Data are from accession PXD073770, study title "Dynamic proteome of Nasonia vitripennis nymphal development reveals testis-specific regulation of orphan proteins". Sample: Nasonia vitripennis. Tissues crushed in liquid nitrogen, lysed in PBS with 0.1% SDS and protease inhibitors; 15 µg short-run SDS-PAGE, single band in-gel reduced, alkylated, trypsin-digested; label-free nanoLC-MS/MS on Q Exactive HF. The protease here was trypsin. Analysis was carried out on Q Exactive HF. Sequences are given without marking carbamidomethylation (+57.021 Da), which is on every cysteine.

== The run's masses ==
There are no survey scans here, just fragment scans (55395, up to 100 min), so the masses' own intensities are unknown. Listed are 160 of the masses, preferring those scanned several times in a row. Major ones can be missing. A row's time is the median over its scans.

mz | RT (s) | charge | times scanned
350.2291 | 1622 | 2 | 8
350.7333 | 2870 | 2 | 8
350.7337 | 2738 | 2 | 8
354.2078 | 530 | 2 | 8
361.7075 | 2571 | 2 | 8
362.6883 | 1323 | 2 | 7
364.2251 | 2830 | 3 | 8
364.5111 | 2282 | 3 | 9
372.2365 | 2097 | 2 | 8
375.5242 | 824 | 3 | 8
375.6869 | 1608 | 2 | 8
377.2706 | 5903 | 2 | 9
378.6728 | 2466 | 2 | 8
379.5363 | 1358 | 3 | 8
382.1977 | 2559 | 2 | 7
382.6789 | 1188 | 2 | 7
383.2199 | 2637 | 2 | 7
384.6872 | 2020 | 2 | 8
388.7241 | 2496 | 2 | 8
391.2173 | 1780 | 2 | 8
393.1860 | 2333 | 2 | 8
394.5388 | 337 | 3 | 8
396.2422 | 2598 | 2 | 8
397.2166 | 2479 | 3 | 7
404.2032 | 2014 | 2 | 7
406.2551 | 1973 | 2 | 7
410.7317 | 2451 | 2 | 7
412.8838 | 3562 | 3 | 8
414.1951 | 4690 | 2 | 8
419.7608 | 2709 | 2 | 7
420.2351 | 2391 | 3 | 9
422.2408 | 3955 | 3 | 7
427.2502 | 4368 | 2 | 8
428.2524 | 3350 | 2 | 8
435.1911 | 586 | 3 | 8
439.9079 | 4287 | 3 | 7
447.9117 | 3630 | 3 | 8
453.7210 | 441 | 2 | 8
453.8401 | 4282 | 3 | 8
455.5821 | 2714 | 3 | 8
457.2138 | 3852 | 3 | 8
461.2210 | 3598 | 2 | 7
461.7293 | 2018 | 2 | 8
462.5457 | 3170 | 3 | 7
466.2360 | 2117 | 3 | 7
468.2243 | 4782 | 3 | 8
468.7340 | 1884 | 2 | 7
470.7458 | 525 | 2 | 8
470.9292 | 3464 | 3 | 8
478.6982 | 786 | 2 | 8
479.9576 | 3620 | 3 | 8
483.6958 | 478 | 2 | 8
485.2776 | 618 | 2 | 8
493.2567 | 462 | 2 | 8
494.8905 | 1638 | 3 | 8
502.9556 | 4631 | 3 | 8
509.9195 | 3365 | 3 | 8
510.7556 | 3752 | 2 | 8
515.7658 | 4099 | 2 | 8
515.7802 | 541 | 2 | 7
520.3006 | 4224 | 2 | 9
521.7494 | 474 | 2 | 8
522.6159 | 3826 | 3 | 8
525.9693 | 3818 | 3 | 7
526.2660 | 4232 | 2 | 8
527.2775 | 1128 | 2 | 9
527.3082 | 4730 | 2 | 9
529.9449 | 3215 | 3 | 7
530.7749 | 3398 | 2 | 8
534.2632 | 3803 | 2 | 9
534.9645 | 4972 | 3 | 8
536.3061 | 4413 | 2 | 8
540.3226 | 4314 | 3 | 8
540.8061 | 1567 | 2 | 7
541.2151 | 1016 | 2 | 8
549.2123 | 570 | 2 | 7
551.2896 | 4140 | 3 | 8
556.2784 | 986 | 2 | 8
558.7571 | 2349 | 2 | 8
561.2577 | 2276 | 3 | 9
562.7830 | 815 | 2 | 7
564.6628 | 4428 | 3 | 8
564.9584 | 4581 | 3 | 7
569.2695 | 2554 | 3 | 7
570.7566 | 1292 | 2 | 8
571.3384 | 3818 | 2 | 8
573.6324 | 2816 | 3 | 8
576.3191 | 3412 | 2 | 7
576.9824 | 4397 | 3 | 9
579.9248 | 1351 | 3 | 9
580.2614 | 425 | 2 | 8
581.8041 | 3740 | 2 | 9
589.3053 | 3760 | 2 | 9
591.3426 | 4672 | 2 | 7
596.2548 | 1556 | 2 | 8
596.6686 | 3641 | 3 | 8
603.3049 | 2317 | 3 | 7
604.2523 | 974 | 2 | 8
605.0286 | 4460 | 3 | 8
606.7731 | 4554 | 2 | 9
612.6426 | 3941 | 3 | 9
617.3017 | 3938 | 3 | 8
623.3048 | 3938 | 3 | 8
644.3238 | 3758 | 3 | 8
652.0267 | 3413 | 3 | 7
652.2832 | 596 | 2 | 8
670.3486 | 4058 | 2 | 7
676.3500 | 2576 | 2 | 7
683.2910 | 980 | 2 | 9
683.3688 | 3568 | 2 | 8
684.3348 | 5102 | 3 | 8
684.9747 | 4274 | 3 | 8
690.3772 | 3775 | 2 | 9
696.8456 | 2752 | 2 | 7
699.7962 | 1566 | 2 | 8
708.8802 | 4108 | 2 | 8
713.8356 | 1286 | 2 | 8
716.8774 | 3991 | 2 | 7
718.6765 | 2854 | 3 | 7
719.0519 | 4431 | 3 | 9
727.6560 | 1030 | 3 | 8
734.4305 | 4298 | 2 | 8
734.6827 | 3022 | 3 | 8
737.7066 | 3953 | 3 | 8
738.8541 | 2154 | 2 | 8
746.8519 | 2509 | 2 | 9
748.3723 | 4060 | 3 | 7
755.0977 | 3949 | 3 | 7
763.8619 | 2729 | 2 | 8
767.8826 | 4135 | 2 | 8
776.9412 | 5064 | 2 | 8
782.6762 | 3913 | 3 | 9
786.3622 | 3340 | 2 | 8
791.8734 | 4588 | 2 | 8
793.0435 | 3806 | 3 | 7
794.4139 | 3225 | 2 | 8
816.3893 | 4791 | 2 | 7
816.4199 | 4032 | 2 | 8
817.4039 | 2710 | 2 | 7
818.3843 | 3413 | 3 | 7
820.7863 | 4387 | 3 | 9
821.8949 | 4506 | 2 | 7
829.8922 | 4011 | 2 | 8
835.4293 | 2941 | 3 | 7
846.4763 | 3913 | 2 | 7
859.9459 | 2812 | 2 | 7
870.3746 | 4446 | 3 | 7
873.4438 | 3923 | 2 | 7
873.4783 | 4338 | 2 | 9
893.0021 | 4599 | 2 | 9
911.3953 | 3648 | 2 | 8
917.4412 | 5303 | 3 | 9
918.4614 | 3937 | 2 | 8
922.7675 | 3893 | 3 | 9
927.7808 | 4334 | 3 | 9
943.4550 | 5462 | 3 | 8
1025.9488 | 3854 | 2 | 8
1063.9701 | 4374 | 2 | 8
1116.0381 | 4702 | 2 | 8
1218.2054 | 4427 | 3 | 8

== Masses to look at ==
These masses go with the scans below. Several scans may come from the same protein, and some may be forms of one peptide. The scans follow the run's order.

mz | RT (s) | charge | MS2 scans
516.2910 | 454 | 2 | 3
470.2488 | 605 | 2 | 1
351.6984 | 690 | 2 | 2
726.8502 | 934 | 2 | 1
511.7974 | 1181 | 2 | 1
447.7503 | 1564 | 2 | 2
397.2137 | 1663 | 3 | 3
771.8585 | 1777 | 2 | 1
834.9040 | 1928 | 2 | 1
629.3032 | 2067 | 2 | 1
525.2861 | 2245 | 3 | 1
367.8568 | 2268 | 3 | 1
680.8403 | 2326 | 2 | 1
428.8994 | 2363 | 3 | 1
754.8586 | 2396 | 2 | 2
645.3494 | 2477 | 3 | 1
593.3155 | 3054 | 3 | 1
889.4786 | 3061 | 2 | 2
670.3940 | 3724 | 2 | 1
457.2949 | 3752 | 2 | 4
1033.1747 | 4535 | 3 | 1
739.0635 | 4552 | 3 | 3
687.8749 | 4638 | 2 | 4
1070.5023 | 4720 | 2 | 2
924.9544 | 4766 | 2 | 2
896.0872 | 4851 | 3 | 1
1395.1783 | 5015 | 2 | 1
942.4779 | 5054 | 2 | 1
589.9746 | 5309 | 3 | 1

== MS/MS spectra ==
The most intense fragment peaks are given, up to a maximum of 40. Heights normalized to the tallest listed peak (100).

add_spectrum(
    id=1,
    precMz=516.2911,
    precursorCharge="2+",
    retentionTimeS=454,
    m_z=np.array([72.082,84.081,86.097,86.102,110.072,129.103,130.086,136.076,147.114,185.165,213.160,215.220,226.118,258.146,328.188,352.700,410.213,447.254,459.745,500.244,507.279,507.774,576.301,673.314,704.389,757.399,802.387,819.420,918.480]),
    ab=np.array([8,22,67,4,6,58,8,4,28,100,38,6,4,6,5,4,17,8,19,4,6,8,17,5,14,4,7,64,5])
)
Peak identities: {"147.114": "y1", "447.254": "y4", "576.301": "y5", "704.389": "y6", "352.700": "y6^2", "819.420": "y7", "410.213": "y7^2", "918.480": "y8", "459.745": "y8^2", "213.160": "b2", "328.188": "b3", "757.399": "b7", "129.103": "y1-H2O", "130.086": "y1-NH3", "258.146": "y2-NH3", "802.387": "y7-NH3", "185.165": "a2", "507.279": "prec-H2O^2", "507.774": "prec-NH3^2", "72.082": "imm V", "84.081": "imm K-NH3", "86.097": "imm L/I"}
Peptide candidates:
1) LVDKETAQK (secure, 99%)

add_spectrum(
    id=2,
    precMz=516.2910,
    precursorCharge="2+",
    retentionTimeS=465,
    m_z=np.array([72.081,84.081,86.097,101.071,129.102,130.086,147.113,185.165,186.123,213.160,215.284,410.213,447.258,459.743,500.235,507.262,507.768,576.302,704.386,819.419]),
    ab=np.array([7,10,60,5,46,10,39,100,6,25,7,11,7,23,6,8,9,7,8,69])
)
The same precursor as scan 1 and at about the same time. Shared peaks include scan 1's b2, y1, y4, y5, y6, y7, y7^2 and y8^2.
Peak identities: {"147.113": "y1", "447.258": "y4", "576.302": "y5", "704.386": "y6", "819.419": "y7", "410.213": "y7^2", "459.743": "y8^2", "213.160": "b2", "129.102": "y1-H2O", "130.086": "y1-NH3", "185.165": "a2", "507.768": "prec-NH3^2", "72.081": "imm V", "84.081": "imm K-NH3", "86.097": "imm L/I", "101.071": "imm Q"}
Peptide candidates:
1) LVDKETAQK (secure, 99%)

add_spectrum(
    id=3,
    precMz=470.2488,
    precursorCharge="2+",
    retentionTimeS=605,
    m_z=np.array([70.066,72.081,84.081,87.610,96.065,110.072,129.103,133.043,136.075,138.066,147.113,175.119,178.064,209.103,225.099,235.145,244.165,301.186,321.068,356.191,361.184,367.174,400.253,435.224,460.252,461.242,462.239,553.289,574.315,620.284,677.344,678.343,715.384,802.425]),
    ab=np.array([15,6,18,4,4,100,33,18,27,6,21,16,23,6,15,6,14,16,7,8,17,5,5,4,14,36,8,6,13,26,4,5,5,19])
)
Peak identities: {"147.113": "y1", "244.165": "y2", "301.186": "y3", "400.253": "y4", "715.384": "y7", "802.425": "y8", "225.099": "b2", "129.103": "y1-H2O", "461.242": "prec-H2O^2", "70.066": "imm P", "72.081": "imm V", "84.081": "imm K-NH3", "110.072": "imm H"}
Peptide candidates:
1) HSESVVGPK (secure, 99%)

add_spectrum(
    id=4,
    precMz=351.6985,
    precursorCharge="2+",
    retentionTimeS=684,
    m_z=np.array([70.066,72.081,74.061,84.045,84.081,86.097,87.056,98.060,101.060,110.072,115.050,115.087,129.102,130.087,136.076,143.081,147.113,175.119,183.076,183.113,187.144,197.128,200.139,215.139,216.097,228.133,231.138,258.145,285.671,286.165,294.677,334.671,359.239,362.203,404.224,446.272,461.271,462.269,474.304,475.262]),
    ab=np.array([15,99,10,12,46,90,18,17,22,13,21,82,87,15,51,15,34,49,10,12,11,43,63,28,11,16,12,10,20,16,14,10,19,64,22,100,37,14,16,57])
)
Peak identities: {"175.119": "y1", "404.224": "y4", "475.262": "y5", "294.677": "y6^2", "228.133": "b2", "285.671": "y6-H2O^2", "286.165": "y6-NH3^2", "87.056": "a1", "200.139": "a2", "86.097": "imm L/I"}
Peptide candidates:
1) NLAASAR (secure, 98%)

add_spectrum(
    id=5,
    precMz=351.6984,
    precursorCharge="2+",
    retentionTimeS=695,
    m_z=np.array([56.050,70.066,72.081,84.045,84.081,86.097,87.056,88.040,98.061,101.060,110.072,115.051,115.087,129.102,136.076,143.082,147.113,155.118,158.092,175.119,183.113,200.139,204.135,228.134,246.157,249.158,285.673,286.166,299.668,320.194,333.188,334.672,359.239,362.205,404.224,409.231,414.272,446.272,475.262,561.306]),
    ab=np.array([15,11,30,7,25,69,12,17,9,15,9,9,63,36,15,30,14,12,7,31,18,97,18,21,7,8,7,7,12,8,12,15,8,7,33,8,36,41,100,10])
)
The same precursor as scan 4 and at about the same time. The peaks in common include that scan's b2, y1, y4 and y5.
Peak identities: {"175.119": "y1", "246.157": "y2", "333.188": "y3", "404.224": "y4", "475.262": "y5", "228.134": "b2", "158.092": "y1-NH3", "285.673": "y6-H2O^2", "286.166": "y6-NH3^2", "87.056": "a1", "200.139": "a2", "115.087": "internal AA-CO", "143.082": "internal AA", "86.097": "imm L/I"}
Peptide candidates:
1) NLAASAR (secure, 99%)

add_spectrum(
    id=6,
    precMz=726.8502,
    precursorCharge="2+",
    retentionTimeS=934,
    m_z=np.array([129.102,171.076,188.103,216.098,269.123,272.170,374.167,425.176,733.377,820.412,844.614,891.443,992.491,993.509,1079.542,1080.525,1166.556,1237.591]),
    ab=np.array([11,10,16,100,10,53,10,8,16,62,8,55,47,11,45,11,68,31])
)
Peak identities: {"272.170": "y2", "733.377": "y7", "820.412": "y8", "891.443": "y9", "992.491": "y10", "1079.542": "y11", "1166.556": "y12", "1237.591": "y13", "216.098": "b2", "374.167": "b4", "269.123": "b3-H2O", "188.103": "a2"}
Peptide candidates:
1) NTASSTASSSSTVPR (secure, 99%)

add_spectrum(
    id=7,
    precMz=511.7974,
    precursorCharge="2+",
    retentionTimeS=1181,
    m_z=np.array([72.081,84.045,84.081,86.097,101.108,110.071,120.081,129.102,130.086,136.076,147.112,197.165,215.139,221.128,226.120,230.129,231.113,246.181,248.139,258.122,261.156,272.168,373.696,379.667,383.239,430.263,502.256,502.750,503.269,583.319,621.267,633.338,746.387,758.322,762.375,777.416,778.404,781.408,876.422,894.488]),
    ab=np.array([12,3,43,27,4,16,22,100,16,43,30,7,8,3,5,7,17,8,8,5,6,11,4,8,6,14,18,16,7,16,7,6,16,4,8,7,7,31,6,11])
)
Peak identities: {"147.112": "y1", "246.181": "y2", "781.408": "y7", "894.488": "y8", "430.263": "b4", "777.416": "b7", "129.102": "y1-H2O", "130.086": "y1-NH3", "101.108": "a1", "72.081": "imm V", "84.081": "imm K-NH3", "86.097": "imm L/I", "136.076": "imm Y"}
Peptide candidates:
1) KITSYPSVK (secure, 99%)

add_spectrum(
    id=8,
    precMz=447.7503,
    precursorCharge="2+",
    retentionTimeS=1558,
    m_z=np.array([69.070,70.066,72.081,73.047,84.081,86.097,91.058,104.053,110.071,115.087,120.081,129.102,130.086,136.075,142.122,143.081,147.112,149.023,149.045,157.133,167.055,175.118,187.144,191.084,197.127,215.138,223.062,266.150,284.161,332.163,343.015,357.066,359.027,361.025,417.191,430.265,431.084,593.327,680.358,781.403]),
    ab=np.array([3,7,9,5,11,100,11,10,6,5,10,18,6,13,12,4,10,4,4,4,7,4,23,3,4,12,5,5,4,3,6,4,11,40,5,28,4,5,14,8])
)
Peak identities: {"147.112": "y1", "430.265": "y4", "593.327": "y5", "680.358": "y6", "781.403": "y7", "215.138": "b2", "129.102": "y1-H2O", "130.086": "y1-NH3", "197.127": "b2-H2O", "284.161": "b3-H2O", "187.144": "a2", "70.066": "imm P", "72.081": "imm V", "84.081": "imm K-NH3", "86.097": "imm L/I", "136.075": "imm Y"}
Peptide candidates:
1) ITSYPSVK (secure, 99%)

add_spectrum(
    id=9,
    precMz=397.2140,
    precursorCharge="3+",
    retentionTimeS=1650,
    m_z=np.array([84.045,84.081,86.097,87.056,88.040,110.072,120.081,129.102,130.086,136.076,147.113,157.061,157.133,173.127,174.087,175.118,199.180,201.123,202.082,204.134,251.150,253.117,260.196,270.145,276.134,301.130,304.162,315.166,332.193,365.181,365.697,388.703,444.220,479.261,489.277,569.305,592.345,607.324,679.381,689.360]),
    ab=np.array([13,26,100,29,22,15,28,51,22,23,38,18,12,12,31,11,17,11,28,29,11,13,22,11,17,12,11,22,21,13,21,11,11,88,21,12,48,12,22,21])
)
Peak identities: none
Peptide candidates: no confident match
Part of the spectrum fits: NSLFQGK/2 at m/z 397.21, with y1 147.113, b2 202.082, y2 204.134, b3 315.166, y3 332.193, y4 479.261, y5 592.345, y6 679.381

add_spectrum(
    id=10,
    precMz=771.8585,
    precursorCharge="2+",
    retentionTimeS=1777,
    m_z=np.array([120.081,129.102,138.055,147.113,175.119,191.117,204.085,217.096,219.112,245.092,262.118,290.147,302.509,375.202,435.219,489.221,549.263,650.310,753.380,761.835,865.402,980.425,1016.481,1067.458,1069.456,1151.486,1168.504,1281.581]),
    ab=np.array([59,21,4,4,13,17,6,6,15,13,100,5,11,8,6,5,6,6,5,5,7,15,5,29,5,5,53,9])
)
Peak identities: {"147.113": "y1", "435.219": "y4", "549.263": "y5", "650.310": "y6", "865.402": "y8", "980.425": "y9", "1067.458": "y10", "1168.504": "y11", "1281.581": "y12", "262.118": "b2", "375.202": "b3", "129.102": "y1-H2O", "1151.486": "y11-NH3", "245.092": "b2-NH3", "120.081": "imm F"}
Peptide candidates:
1) FNITSDNTTNNSSK (secure, 99%)

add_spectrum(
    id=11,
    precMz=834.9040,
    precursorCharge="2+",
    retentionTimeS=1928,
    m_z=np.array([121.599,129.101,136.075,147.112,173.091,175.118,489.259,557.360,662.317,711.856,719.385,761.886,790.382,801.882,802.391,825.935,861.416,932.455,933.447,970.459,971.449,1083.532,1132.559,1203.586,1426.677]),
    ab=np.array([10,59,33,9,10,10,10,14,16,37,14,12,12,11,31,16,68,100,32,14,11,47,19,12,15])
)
Peak identities: {"175.118": "y1", "662.317": "y6", "790.382": "y7", "861.416": "y8", "932.455": "y9", "1132.559": "y11", "1203.586": "y12", "173.091": "b2", "136.075": "imm Y"}
Peptide candidates:
1) ATYEASIAAQSQSQGR isolated at M+1 (secure, 99%)

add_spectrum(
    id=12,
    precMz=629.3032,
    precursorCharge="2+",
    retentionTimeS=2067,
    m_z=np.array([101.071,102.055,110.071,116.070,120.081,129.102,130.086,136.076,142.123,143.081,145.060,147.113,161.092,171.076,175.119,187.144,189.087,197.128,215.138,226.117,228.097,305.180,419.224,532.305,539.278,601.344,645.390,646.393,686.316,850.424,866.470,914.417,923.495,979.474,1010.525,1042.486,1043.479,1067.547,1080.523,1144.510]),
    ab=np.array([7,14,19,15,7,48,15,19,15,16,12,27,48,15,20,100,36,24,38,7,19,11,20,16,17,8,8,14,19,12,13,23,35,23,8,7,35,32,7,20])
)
Peak identities: {"147.113": "y1", "539.278": "y4", "686.316": "y5", "914.417": "y7", "1043.479": "y8", "1144.510": "y9", "215.138": "b2", "129.102": "y1-H2O", "130.086": "y1-NH3", "850.424": "y7-CH4SO", "979.474": "y8-CH4SO", "1080.523": "y9-CH4SO", "197.128": "b2-H2O", "187.144": "a2", "101.071": "imm Q", "102.055": "imm E", "136.076": "imm Y"}
Peptide candidates:
1) ITEDLM[Oxidation]YQTK (secure, 99%)

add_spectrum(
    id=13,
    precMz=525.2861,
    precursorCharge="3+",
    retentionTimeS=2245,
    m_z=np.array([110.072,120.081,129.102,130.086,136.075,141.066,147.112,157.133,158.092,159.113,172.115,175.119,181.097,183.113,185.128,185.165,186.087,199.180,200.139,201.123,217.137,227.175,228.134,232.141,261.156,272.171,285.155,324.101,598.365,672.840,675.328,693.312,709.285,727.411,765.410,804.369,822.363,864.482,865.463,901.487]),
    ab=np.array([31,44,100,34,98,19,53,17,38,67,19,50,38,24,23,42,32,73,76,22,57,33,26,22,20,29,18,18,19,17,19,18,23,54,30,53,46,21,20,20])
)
Peak identities: none
Peptide candidates: unassigned

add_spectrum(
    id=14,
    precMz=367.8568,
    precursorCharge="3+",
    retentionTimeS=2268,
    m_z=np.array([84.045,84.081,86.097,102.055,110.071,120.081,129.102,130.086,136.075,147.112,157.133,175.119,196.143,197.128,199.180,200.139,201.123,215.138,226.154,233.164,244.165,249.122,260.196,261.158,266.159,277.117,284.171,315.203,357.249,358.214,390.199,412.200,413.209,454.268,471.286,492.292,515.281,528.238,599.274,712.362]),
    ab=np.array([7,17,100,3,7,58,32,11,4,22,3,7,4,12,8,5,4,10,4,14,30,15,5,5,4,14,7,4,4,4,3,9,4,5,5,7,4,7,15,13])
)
Peak identities: {"147.112": "y1", "284.171": "y2", "413.209": "y3", "528.238": "y4", "599.274": "y5", "712.362": "y6", "261.158": "b2", "390.199": "b3", "129.102": "y1-H2O", "130.086": "y1-NH3", "266.159": "y2-H2O", "412.200": "y7-H2O^2", "233.164": "a2", "249.122": "internal FE-CO", "277.117": "internal FE", "84.045": "imm E-H2O", "84.081": "imm K-NH3", "86.097": "imm L/I", "102.055": "imm E", "110.071": "imm H", "120.081": "imm F"}
Peptide candidates:
1) LFEIADEHK (secure, 99%)

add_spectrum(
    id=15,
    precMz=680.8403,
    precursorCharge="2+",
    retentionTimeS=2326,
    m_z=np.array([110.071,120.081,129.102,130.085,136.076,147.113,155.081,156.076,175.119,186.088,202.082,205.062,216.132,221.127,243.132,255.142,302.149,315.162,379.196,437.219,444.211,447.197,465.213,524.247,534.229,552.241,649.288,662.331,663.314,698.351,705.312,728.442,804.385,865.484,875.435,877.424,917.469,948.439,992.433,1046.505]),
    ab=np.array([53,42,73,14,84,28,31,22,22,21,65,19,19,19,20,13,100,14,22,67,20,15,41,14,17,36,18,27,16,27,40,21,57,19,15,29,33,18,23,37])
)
Peak identities: {"175.119": "y1", "705.312": "y6", "804.385": "y7", "917.469": "y8", "1046.505": "y9", "202.082": "b2", "315.162": "b3", "444.211": "b4"}
Peptide candidates:
1) SNIEIVAQDSER (secure, 99%)

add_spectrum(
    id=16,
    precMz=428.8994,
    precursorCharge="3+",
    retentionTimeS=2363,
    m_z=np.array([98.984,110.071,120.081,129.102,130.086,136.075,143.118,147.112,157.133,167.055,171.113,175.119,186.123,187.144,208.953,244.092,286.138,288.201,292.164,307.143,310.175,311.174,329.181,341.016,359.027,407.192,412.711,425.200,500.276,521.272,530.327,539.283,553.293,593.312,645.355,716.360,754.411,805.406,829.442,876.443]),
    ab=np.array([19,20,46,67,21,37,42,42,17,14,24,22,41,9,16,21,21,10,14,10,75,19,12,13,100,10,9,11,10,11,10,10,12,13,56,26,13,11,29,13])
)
Peak identities: {"147.112": "y1", "310.175": "y2", "425.200": "y3", "553.293": "y4", "716.360": "y5", "829.442": "y6", "500.276": "y8^2", "593.312": "y10^2", "171.113": "b2", "286.138": "b3", "129.102": "y1-H2O", "130.086": "y1-NH3", "292.164": "y2-H2O", "407.192": "y3-H2O", "143.118": "a2", "244.092": "internal ADG", "136.075": "imm Y"}
Peptide candidates:
1) VADGLLYKDYK (secure, 99%)

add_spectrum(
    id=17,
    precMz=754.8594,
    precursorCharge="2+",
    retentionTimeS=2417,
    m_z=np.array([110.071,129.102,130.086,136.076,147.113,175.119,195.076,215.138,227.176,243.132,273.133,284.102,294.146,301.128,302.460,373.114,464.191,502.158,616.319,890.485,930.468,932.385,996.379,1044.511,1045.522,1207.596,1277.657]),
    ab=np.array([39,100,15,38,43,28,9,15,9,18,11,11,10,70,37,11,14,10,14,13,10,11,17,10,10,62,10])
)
Peak identities: none
Peptide candidates: no confident match

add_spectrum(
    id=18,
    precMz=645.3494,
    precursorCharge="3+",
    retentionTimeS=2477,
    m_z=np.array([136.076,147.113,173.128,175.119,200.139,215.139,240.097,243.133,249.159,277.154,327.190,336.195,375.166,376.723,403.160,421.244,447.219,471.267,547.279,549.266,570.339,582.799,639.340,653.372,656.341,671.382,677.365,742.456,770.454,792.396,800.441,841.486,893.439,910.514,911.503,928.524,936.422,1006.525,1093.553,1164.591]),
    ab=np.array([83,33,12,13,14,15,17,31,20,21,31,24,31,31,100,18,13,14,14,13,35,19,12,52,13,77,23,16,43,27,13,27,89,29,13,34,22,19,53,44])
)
Peak identities: {"147.113": "y1", "549.266": "y4", "677.365": "y5", "792.396": "y6", "893.439": "y7", "447.219": "y7^2", "1006.525": "y8", "1093.553": "y9", "547.279": "y9^2", "1164.591": "y10", "582.799": "y10^2", "471.267": "b5", "570.339": "b6", "671.382": "b7", "336.195": "b7^2", "770.454": "b8", "841.486": "b9", "421.244": "b9^2", "928.524": "b10", "277.154": "b6-NH3^2", "653.372": "b7-H2O", "327.190": "b7-H2O^2", "376.723": "b8-H2O^2", "910.514": "b10-H2O", "911.503": "b10-NH3", "742.456": "a8", "639.340": "prec-H2O^3", "215.139": "internal IT"}
Peptide candidates:
1) RAGVSVTVASITDKECIK (secure, 99%)

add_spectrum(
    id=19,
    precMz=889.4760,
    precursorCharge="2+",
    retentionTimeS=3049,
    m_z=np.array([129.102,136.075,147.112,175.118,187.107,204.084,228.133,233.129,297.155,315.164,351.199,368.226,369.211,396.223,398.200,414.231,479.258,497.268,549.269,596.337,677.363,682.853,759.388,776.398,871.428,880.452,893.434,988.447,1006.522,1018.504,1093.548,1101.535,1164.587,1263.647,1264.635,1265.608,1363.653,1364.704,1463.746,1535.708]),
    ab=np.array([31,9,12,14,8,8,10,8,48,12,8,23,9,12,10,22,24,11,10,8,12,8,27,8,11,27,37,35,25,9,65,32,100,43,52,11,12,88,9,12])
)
Against scan 18, the neutral mass is about 156.09 Da lighter. Shared peaks include that scan's y1, y4, y5, y7, y8, y9 and y10.
Peak identities: {"147.112": "y1", "549.269": "y4", "677.363": "y5", "893.434": "y7", "1006.522": "y8", "1093.548": "y9", "1164.587": "y10", "1263.647": "y11", "1364.704": "y12", "682.853": "y12^2", "228.133": "b3", "315.164": "b4", "414.231": "b5", "129.102": "y1-H2O", "297.155": "b4-H2O", "396.223": "b5-H2O", "497.268": "b6-H2O", "596.337": "b7-H2O", "880.452": "prec-H2O^2", "187.107": "internal VS"}
Peptide candidates:
1) AGVSVTVASITDKECIK (secure, 99%)

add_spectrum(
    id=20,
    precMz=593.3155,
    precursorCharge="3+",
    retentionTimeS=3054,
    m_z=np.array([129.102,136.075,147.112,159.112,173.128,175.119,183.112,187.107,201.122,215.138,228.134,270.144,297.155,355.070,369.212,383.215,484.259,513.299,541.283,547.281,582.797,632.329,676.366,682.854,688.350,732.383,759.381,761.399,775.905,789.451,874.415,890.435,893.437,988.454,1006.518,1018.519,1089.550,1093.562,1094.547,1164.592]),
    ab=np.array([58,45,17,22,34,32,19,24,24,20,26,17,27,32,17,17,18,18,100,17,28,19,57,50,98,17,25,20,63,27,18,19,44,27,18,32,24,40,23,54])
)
The same neutral mass as scan 19, in a different charge state and at about the same time. Recurring here: scan 19's b3, y1, y7, y8, y9, y10 and y12^2.
Peak identities: {"147.112": "y1", "893.437": "y7", "1006.518": "y8", "1093.562": "y9", "547.281": "y9^2", "1164.592": "y10", "582.797": "y10^2", "632.329": "y11^2", "682.854": "y12^2", "732.383": "y13^2", "775.905": "y14^2", "228.134": "b3", "129.102": "y1-H2O", "297.155": "b4-H2O"}
Peptide candidates:
1) AGVSVTVASITDKECIK (secure, 99%)
Probably mixed in: KLGDVYINDAFGTAHR/3 at m/z 592.97, with y1 175.119, y3 383.215, y4 484.259, b5 513.299, y5 541.283, b6 676.366, y6 688.350, y7 759.381, b7 789.451, y8 874.415, y9 988.454, b9 1018.519, b10 1089.550

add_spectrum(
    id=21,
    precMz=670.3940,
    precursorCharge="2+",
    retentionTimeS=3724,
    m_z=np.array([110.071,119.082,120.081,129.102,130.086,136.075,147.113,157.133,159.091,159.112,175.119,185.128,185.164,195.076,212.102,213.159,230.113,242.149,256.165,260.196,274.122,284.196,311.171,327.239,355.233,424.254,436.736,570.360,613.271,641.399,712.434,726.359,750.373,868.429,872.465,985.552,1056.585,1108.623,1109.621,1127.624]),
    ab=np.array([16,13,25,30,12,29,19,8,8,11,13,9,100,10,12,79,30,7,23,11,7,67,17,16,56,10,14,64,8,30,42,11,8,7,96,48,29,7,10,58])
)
Peak identities: {"147.113": "y1", "260.196": "y2", "570.360": "y5", "641.399": "y6", "712.434": "y7", "872.465": "y8", "436.736": "y8^2", "985.552": "y9", "1056.585": "y10", "1127.624": "y11", "213.159": "b2", "284.196": "b3", "355.233": "b4", "129.102": "y1-H2O", "130.086": "y1-NH3", "185.164": "a2", "327.239": "a4", "157.133": "internal IA-CO", "185.128": "internal IA", "212.102": "internal PN", "256.165": "internal IAA", "274.122": "internal IC", "311.171": "internal PNV", "424.254": "internal PNVL"}
Peptide candidates:
1) VIAAICAAPNVLK (secure, 99%)

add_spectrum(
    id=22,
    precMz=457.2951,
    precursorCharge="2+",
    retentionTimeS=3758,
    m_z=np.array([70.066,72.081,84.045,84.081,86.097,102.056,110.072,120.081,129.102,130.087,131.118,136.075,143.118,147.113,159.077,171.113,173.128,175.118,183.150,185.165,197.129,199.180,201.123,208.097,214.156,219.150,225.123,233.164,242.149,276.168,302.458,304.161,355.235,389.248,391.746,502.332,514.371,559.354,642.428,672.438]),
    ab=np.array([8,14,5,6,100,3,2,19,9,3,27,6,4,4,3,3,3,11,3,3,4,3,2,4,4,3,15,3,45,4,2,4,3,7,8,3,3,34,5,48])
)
Peak identities: {"175.118": "y1", "276.168": "y2", "389.248": "y3", "502.332": "y4", "559.354": "y5", "672.438": "y6", "242.149": "b2", "355.235": "b3", "391.746": "y7-H2O^2", "225.123": "b2-NH3", "214.156": "a2", "143.118": "internal IG-CO", "171.113": "internal IG", "84.045": "imm Q-NH3", "86.097": "imm L/I"}
Peptide candidates:
1) LQIGLLTR (secure, 99%)

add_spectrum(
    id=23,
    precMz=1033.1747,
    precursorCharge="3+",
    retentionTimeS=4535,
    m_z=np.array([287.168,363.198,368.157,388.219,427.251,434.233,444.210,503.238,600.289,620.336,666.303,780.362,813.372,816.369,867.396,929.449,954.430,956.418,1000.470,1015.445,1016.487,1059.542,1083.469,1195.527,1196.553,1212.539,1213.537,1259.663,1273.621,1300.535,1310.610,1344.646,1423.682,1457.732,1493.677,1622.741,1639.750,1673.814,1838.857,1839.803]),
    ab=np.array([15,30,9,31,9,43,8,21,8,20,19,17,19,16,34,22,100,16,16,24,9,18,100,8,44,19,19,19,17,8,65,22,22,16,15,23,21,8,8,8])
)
Peak identities: none
Peptide candidates: unidentified
Part of the spectrum fits: INKEDSELSSGLALSELNLESSCSVASTR/3 at m/z 1032.84, with y3 363.198, y4 434.233, y6 620.336, y7 780.362, b7 816.369, y8 867.396, y9 954.430, b9 1016.487, y10 1083.469, y11 1196.553, b12 1273.621, y13 1423.682, y15 1639.750, b16 1673.814

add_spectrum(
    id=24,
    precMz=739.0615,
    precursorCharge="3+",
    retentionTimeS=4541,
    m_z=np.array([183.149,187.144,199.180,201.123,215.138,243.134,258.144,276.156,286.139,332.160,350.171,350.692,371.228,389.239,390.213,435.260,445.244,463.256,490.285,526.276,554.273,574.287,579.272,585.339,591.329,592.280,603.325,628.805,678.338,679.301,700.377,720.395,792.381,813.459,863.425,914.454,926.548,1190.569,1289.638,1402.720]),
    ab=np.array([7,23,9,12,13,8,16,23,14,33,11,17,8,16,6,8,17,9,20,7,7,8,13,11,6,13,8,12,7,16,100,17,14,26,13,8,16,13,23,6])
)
Peak identities: {"390.213": "y3", "603.325": "y6", "700.377": "y7", "350.692": "y7^2", "813.459": "y8", "926.548": "y9", "286.139": "b3", "1190.569": "b11", "1289.638": "b12", "1402.720": "b13", "258.144": "a3", "554.273": "internal PGGVGW"}
Peptide candidates:
1) IGDIEGQKYDAVILPGGVGWK (probable, 90%)

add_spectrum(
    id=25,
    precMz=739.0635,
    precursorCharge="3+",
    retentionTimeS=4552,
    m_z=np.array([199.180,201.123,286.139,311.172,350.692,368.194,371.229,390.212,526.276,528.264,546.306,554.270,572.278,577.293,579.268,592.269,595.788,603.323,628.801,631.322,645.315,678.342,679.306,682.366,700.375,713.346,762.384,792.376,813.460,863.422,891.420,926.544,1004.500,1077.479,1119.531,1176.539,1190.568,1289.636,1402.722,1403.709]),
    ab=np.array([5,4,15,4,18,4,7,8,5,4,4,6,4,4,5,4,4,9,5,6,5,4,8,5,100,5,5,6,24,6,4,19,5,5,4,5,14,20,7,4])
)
The same precursor as scan 24 and at about the same time. Recurring here: that scan's b12, b13, y3, y6, y7, y7^2, y8 and y9.
Peak identities: {"390.212": "y3", "546.306": "y5", "603.323": "y6", "700.375": "y7", "350.692": "y7^2", "813.460": "y8", "926.544": "y9", "286.139": "b3", "528.264": "b5", "713.346": "b7", "1004.500": "b9", "1119.531": "b10", "1190.568": "b11", "595.788": "b11^2", "1289.636": "b12", "645.315": "b12^2", "1402.722": "b13", "311.172": "internal PGGV", "368.194": "internal PGGVG", "554.270": "internal PGGVGW"}
Peptide candidates:
1) IGDIEGQKYDAVILPGGVGWK (secure, 99%)

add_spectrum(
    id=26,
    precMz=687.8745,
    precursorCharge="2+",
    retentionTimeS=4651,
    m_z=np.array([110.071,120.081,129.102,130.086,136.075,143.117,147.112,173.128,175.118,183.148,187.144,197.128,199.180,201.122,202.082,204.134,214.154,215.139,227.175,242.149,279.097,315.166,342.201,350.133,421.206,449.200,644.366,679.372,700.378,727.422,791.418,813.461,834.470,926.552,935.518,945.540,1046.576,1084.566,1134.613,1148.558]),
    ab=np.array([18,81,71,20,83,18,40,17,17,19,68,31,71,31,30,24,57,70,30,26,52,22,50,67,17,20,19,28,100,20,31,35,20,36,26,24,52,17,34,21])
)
Against scan 24, this peptide measures about 840.43 Da lighter. Shared peaks include that scan's y7, y8 and y9. Moved by the same mass: scan 24's b11 to 350.133 (b3 here), b12 to 449.200 (b4 here).
Peak identities: {"147.112": "y1", "700.378": "y7", "813.461": "y8", "926.552": "y9", "279.097": "b2", "350.133": "b3", "449.200": "b4", "129.102": "y1-H2O", "130.086": "y1-NH3", "421.206": "a4", "136.075": "imm Y"}
Peptide candidates:
1) YDAVILPGGVGWK (secure, 99%)

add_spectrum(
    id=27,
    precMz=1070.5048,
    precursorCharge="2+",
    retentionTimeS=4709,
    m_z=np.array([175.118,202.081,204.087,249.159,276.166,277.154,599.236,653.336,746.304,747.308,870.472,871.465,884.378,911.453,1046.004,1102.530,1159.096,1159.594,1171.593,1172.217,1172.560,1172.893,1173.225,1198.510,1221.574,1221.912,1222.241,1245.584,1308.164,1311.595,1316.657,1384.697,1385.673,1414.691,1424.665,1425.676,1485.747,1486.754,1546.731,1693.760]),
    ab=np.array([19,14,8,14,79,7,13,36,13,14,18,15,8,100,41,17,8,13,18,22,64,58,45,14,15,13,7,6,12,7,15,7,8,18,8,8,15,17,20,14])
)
Peak identities: {"175.118": "y1", "276.166": "y2", "1172.560": "y9", "202.081": "b2"}
Peptide candidates:
1) NSHNNKCIHQEPEIYTR (outside chance, 30%)
2) anything else (favoured, 70%)

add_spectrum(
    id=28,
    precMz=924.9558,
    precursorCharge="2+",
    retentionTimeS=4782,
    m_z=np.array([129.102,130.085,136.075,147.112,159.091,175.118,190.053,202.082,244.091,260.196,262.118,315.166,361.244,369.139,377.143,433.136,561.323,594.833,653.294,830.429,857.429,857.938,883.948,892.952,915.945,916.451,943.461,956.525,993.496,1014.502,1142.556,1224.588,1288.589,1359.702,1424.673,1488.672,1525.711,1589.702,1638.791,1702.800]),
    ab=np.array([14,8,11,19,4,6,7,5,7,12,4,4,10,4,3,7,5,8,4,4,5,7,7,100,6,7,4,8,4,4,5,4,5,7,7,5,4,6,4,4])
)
Peak identities: {"147.112": "y1", "260.196": "y2", "361.244": "y3", "561.323": "y5", "594.833": "y10^2", "830.429": "y14^2", "190.053": "b1", "433.136": "b3", "1288.589": "b10", "1488.672": "b12", "1589.702": "b13", "1702.800": "b14", "129.102": "y1-H2O", "130.085": "y1-NH3", "956.525": "y8-H2O", "369.139": "b3-CH4SO", "1224.588": "b10-CH4SO", "1525.711": "b13-CH4SO", "1638.791": "b14-CH4SO", "892.952": "prec-CH4SO^2", "915.945": "prec-H2O^2", "916.451": "prec-H2O^2 13C"}
Peptide candidates:
1) [Acetyl]-M[Oxidation]NELDTLRQEAETLK (secure, 99%)

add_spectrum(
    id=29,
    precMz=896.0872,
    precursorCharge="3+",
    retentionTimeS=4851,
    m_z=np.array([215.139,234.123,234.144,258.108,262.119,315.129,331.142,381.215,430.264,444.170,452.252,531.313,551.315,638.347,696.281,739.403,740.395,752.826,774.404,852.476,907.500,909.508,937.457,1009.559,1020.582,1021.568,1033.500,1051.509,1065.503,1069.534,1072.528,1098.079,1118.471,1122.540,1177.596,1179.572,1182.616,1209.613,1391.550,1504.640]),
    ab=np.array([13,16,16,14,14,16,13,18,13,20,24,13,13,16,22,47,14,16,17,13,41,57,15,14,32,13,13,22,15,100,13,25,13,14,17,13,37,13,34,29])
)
Peak identities: {"234.144": "y2", "381.215": "y3", "452.252": "y4", "551.315": "y5", "638.347": "y6", "739.403": "y7", "852.476": "y8", "909.508": "y9", "1069.534": "y10", "1182.616": "y11", "1065.503": "y19^2", "315.129": "b3", "444.170": "b4", "1391.550": "b12", "696.281": "b12^2", "1504.640": "b13", "752.826": "b13^2", "1051.509": "y10-H2O", "1033.500": "y19-CH4SO^2", "215.139": "internal IT", "258.108": "internal QE", "331.142": "internal ICG"}
Peptide candidates:
1) ADQELAM[Oxidation]YSHDNIICGITSVAFSK (secure, 99%)

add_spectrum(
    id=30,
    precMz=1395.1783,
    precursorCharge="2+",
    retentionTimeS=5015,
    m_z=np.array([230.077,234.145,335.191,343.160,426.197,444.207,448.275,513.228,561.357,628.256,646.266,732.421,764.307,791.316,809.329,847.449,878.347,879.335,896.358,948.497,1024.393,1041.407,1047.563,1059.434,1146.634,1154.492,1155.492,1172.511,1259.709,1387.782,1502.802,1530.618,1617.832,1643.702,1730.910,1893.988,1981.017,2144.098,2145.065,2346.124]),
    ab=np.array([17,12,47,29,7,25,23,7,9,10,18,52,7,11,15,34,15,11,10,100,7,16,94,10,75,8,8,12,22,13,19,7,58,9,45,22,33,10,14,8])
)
Peak identities: {"234.145": "y2", "335.191": "y3", "448.275": "y4", "561.357": "y5", "732.421": "y7", "847.449": "y8", "948.497": "y9", "1047.563": "y10", "1146.634": "y11", "1259.709": "y12", "1387.782": "y13", "1502.802": "y14", "1617.832": "y15", "1730.910": "y16", "1893.988": "y17", "1981.017": "y18", "2346.124": "y21", "230.077": "b2", "343.160": "b3", "444.207": "b4", "646.266": "b6", "809.329": "b7", "896.358": "b8", "1059.434": "b9", "1172.511": "b10", "1530.618": "b13", "1643.702": "b14", "426.197": "b4-H2O", "513.228": "b5-H2O", "628.256": "b6-H2O", "791.316": "b7-H2O", "878.347": "b8-H2O", "879.335": "b8-NH3", "1041.407": "b9-H2O", "1154.492": "b10-H2O", "1155.492": "b10-NH3"}
Peptide candidates:
1) NDLTSDYSYIDDQIVVTDGNLITSK (secure, 99%)

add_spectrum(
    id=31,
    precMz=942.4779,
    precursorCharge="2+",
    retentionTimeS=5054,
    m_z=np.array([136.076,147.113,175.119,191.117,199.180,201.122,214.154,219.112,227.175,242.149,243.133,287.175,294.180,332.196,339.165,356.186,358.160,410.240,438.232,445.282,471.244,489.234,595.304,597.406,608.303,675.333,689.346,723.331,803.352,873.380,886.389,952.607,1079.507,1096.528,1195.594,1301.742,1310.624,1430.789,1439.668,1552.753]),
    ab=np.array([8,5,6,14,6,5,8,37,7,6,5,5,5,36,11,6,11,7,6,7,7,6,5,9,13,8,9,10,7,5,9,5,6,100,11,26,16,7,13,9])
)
Peak identities: {"147.113": "y1", "294.180": "y2", "608.303": "y5", "723.331": "y6", "886.389": "y7", "1096.528": "y9", "1195.594": "y10", "1310.624": "y11", "1439.668": "y12", "1552.753": "y13", "219.112": "b2", "332.196": "b3", "445.282": "b4", "689.346": "b6", "1079.507": "y9-NH3", "191.117": "a2", "199.180": "internal IL-CO", "227.175": "internal IL", "243.133": "internal LE", "358.160": "internal LED", "471.244": "internal ILED", "489.234": "internal PLYD", "136.076": "imm Y"}
Peptide candidates:
1) AFILEDVPLYDNAEFK (secure, 99%)

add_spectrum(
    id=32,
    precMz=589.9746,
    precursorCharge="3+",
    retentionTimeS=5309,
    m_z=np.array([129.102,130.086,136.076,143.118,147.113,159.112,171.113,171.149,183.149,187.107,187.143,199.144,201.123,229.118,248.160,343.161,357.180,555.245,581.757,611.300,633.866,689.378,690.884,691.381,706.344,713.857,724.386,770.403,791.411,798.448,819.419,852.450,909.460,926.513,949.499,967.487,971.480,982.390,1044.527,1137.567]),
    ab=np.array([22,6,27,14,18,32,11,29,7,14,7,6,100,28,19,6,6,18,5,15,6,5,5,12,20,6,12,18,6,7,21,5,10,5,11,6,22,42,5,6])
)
Peak identities: none
Peptide candidates: unassigned

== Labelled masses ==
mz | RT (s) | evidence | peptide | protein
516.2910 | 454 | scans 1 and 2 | LVDKETAQK | DJ-1/PfpI domain-containing protein (A0A7M7QSU8)
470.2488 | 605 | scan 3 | HSESVVGPK | Uncharacterized protein (A0A7M7G364)
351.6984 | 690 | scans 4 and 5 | NLAASAR | DJ-1/PfpI domain-containing protein (A0A7M7QSU8)
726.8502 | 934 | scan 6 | NTASSTASSSSTVPR | Uncharacterized protein (A0A7M7G364)
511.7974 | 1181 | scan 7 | KITSYPSVK | DJ-1/PfpI domain-containing protein (A0A7M7QSU8)
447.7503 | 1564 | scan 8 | ITSYPSVK | DJ-1/PfpI domain-containing protein (A0A7M7QSU8)
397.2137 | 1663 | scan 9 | no label | -
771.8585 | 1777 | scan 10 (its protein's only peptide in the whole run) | FNITSDNTTNNSSK | SAP domain-containing protein (A0A7M7G652) (rests on one peptide)
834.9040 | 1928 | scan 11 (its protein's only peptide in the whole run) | ATYEASIAAQSQSQGR isolated at M+1 | Structural maintenance of chromosomes protein (A0A7M6UUX6) (rests on one peptide)
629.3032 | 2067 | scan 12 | ITEDLM[Oxidation]YQTK | Uncharacterized protein (A0A7M7G364)
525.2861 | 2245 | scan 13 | no label | -
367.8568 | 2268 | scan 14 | LFEIADEHK | 40S ribosomal protein S6 (A0A7M7G153)
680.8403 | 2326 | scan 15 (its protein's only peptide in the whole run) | SNIEIVAQDSER | Bee-milk protein (A0A7M7QCY3) (rests on one peptide)
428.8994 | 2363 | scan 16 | VADGLLYKDYK | DJ-1/PfpI domain-containing protein (A0A7M7QSU8)
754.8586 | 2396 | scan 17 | no label | -
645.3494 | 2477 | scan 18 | RAGVSVTVASITDKECIK | DJ-1/PfpI domain-containing protein (A0A7M7QSU8)
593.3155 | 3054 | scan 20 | AGVSVTVASITDKECIK | DJ-1/PfpI domain-containing protein (A0A7M7QSU8)
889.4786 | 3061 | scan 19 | AGVSVTVASITDKECIK | DJ-1/PfpI domain-containing protein (A0A7M7QSU8)
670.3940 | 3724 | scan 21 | VIAAICAAPNVLK | DJ-1/PfpI domain-containing protein (A0A7M7QSU8)
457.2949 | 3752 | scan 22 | LQIGLLTR | Selenoprotein M (A0A7M7G361)
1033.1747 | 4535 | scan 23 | no label | -
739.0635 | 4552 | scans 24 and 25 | IGDIEGQKYDAVILPGGVGWK | DJ-1/PfpI domain-containing protein (A0A7M7QSU8)
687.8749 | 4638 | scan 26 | YDAVILPGGVGWK | DJ-1/PfpI domain-containing protein (A0A7M7QSU8)
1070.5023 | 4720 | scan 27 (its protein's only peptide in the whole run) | NSHNNKCIHQEPEIYTR (only a guess) | Peptidase S1 domain-containing protein (A0A7M7HEY5), if the peptide is right (rests on one peptide)
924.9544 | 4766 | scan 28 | [Acetyl]-M[Oxidation]NELDTLRQEAETLK | Guanine nucleotide-binding protein G(I)/G(S)/G(T) subunit beta-1 (A0A7M7QLJ8)
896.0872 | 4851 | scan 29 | ADQELAM[Oxidation]YSHDNIICGITSVAFSK | Guanine nucleotide-binding protein G(I)/G(S)/G(T) subunit beta-1 (A0A7M7QLJ8)
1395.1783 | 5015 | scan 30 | NDLTSDYSYIDDQIVVTDGNLITSK | DJ-1/PfpI domain-containing protein (A0A7M7QSU8)
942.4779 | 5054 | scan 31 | AFILEDVPLYDNAEFK | Selenoprotein M (A0A7M7G361)
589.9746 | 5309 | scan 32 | no label | -

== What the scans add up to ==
- Scans 1, 2, 4, 5, 7, 8, 16, 18, 19, 20, 21, 24, 25, 26 and 30: 11 peptides of DJ-1/PfpI domain-containing protein (A0A7M7QSU8). These scans cover residues 61-78, 91-118, 132-144, 153-186 and 202-221 of its 221 residues.
- Scans 3, 6 and 12: 3 peptides of Uncharacterized protein (100118242, A0A7M7G364). These scans cover residues 36-59 and 86-95 of its 155 residues.
- Scans 22 and 31: 2 peptides of Selenoprotein M (100113569, A0A7M7G361). These scans cover residues 51-66 and 88-95 of its 117 residues.
- Scans 28 and 29: 2 peptides of Guanine nucleotide-binding protein G(I)/G(S)/G(T) subunit beta-1 (A0A7M7QLJ8). These scans cover residues 1-15 and 257-280 of its 340 residues.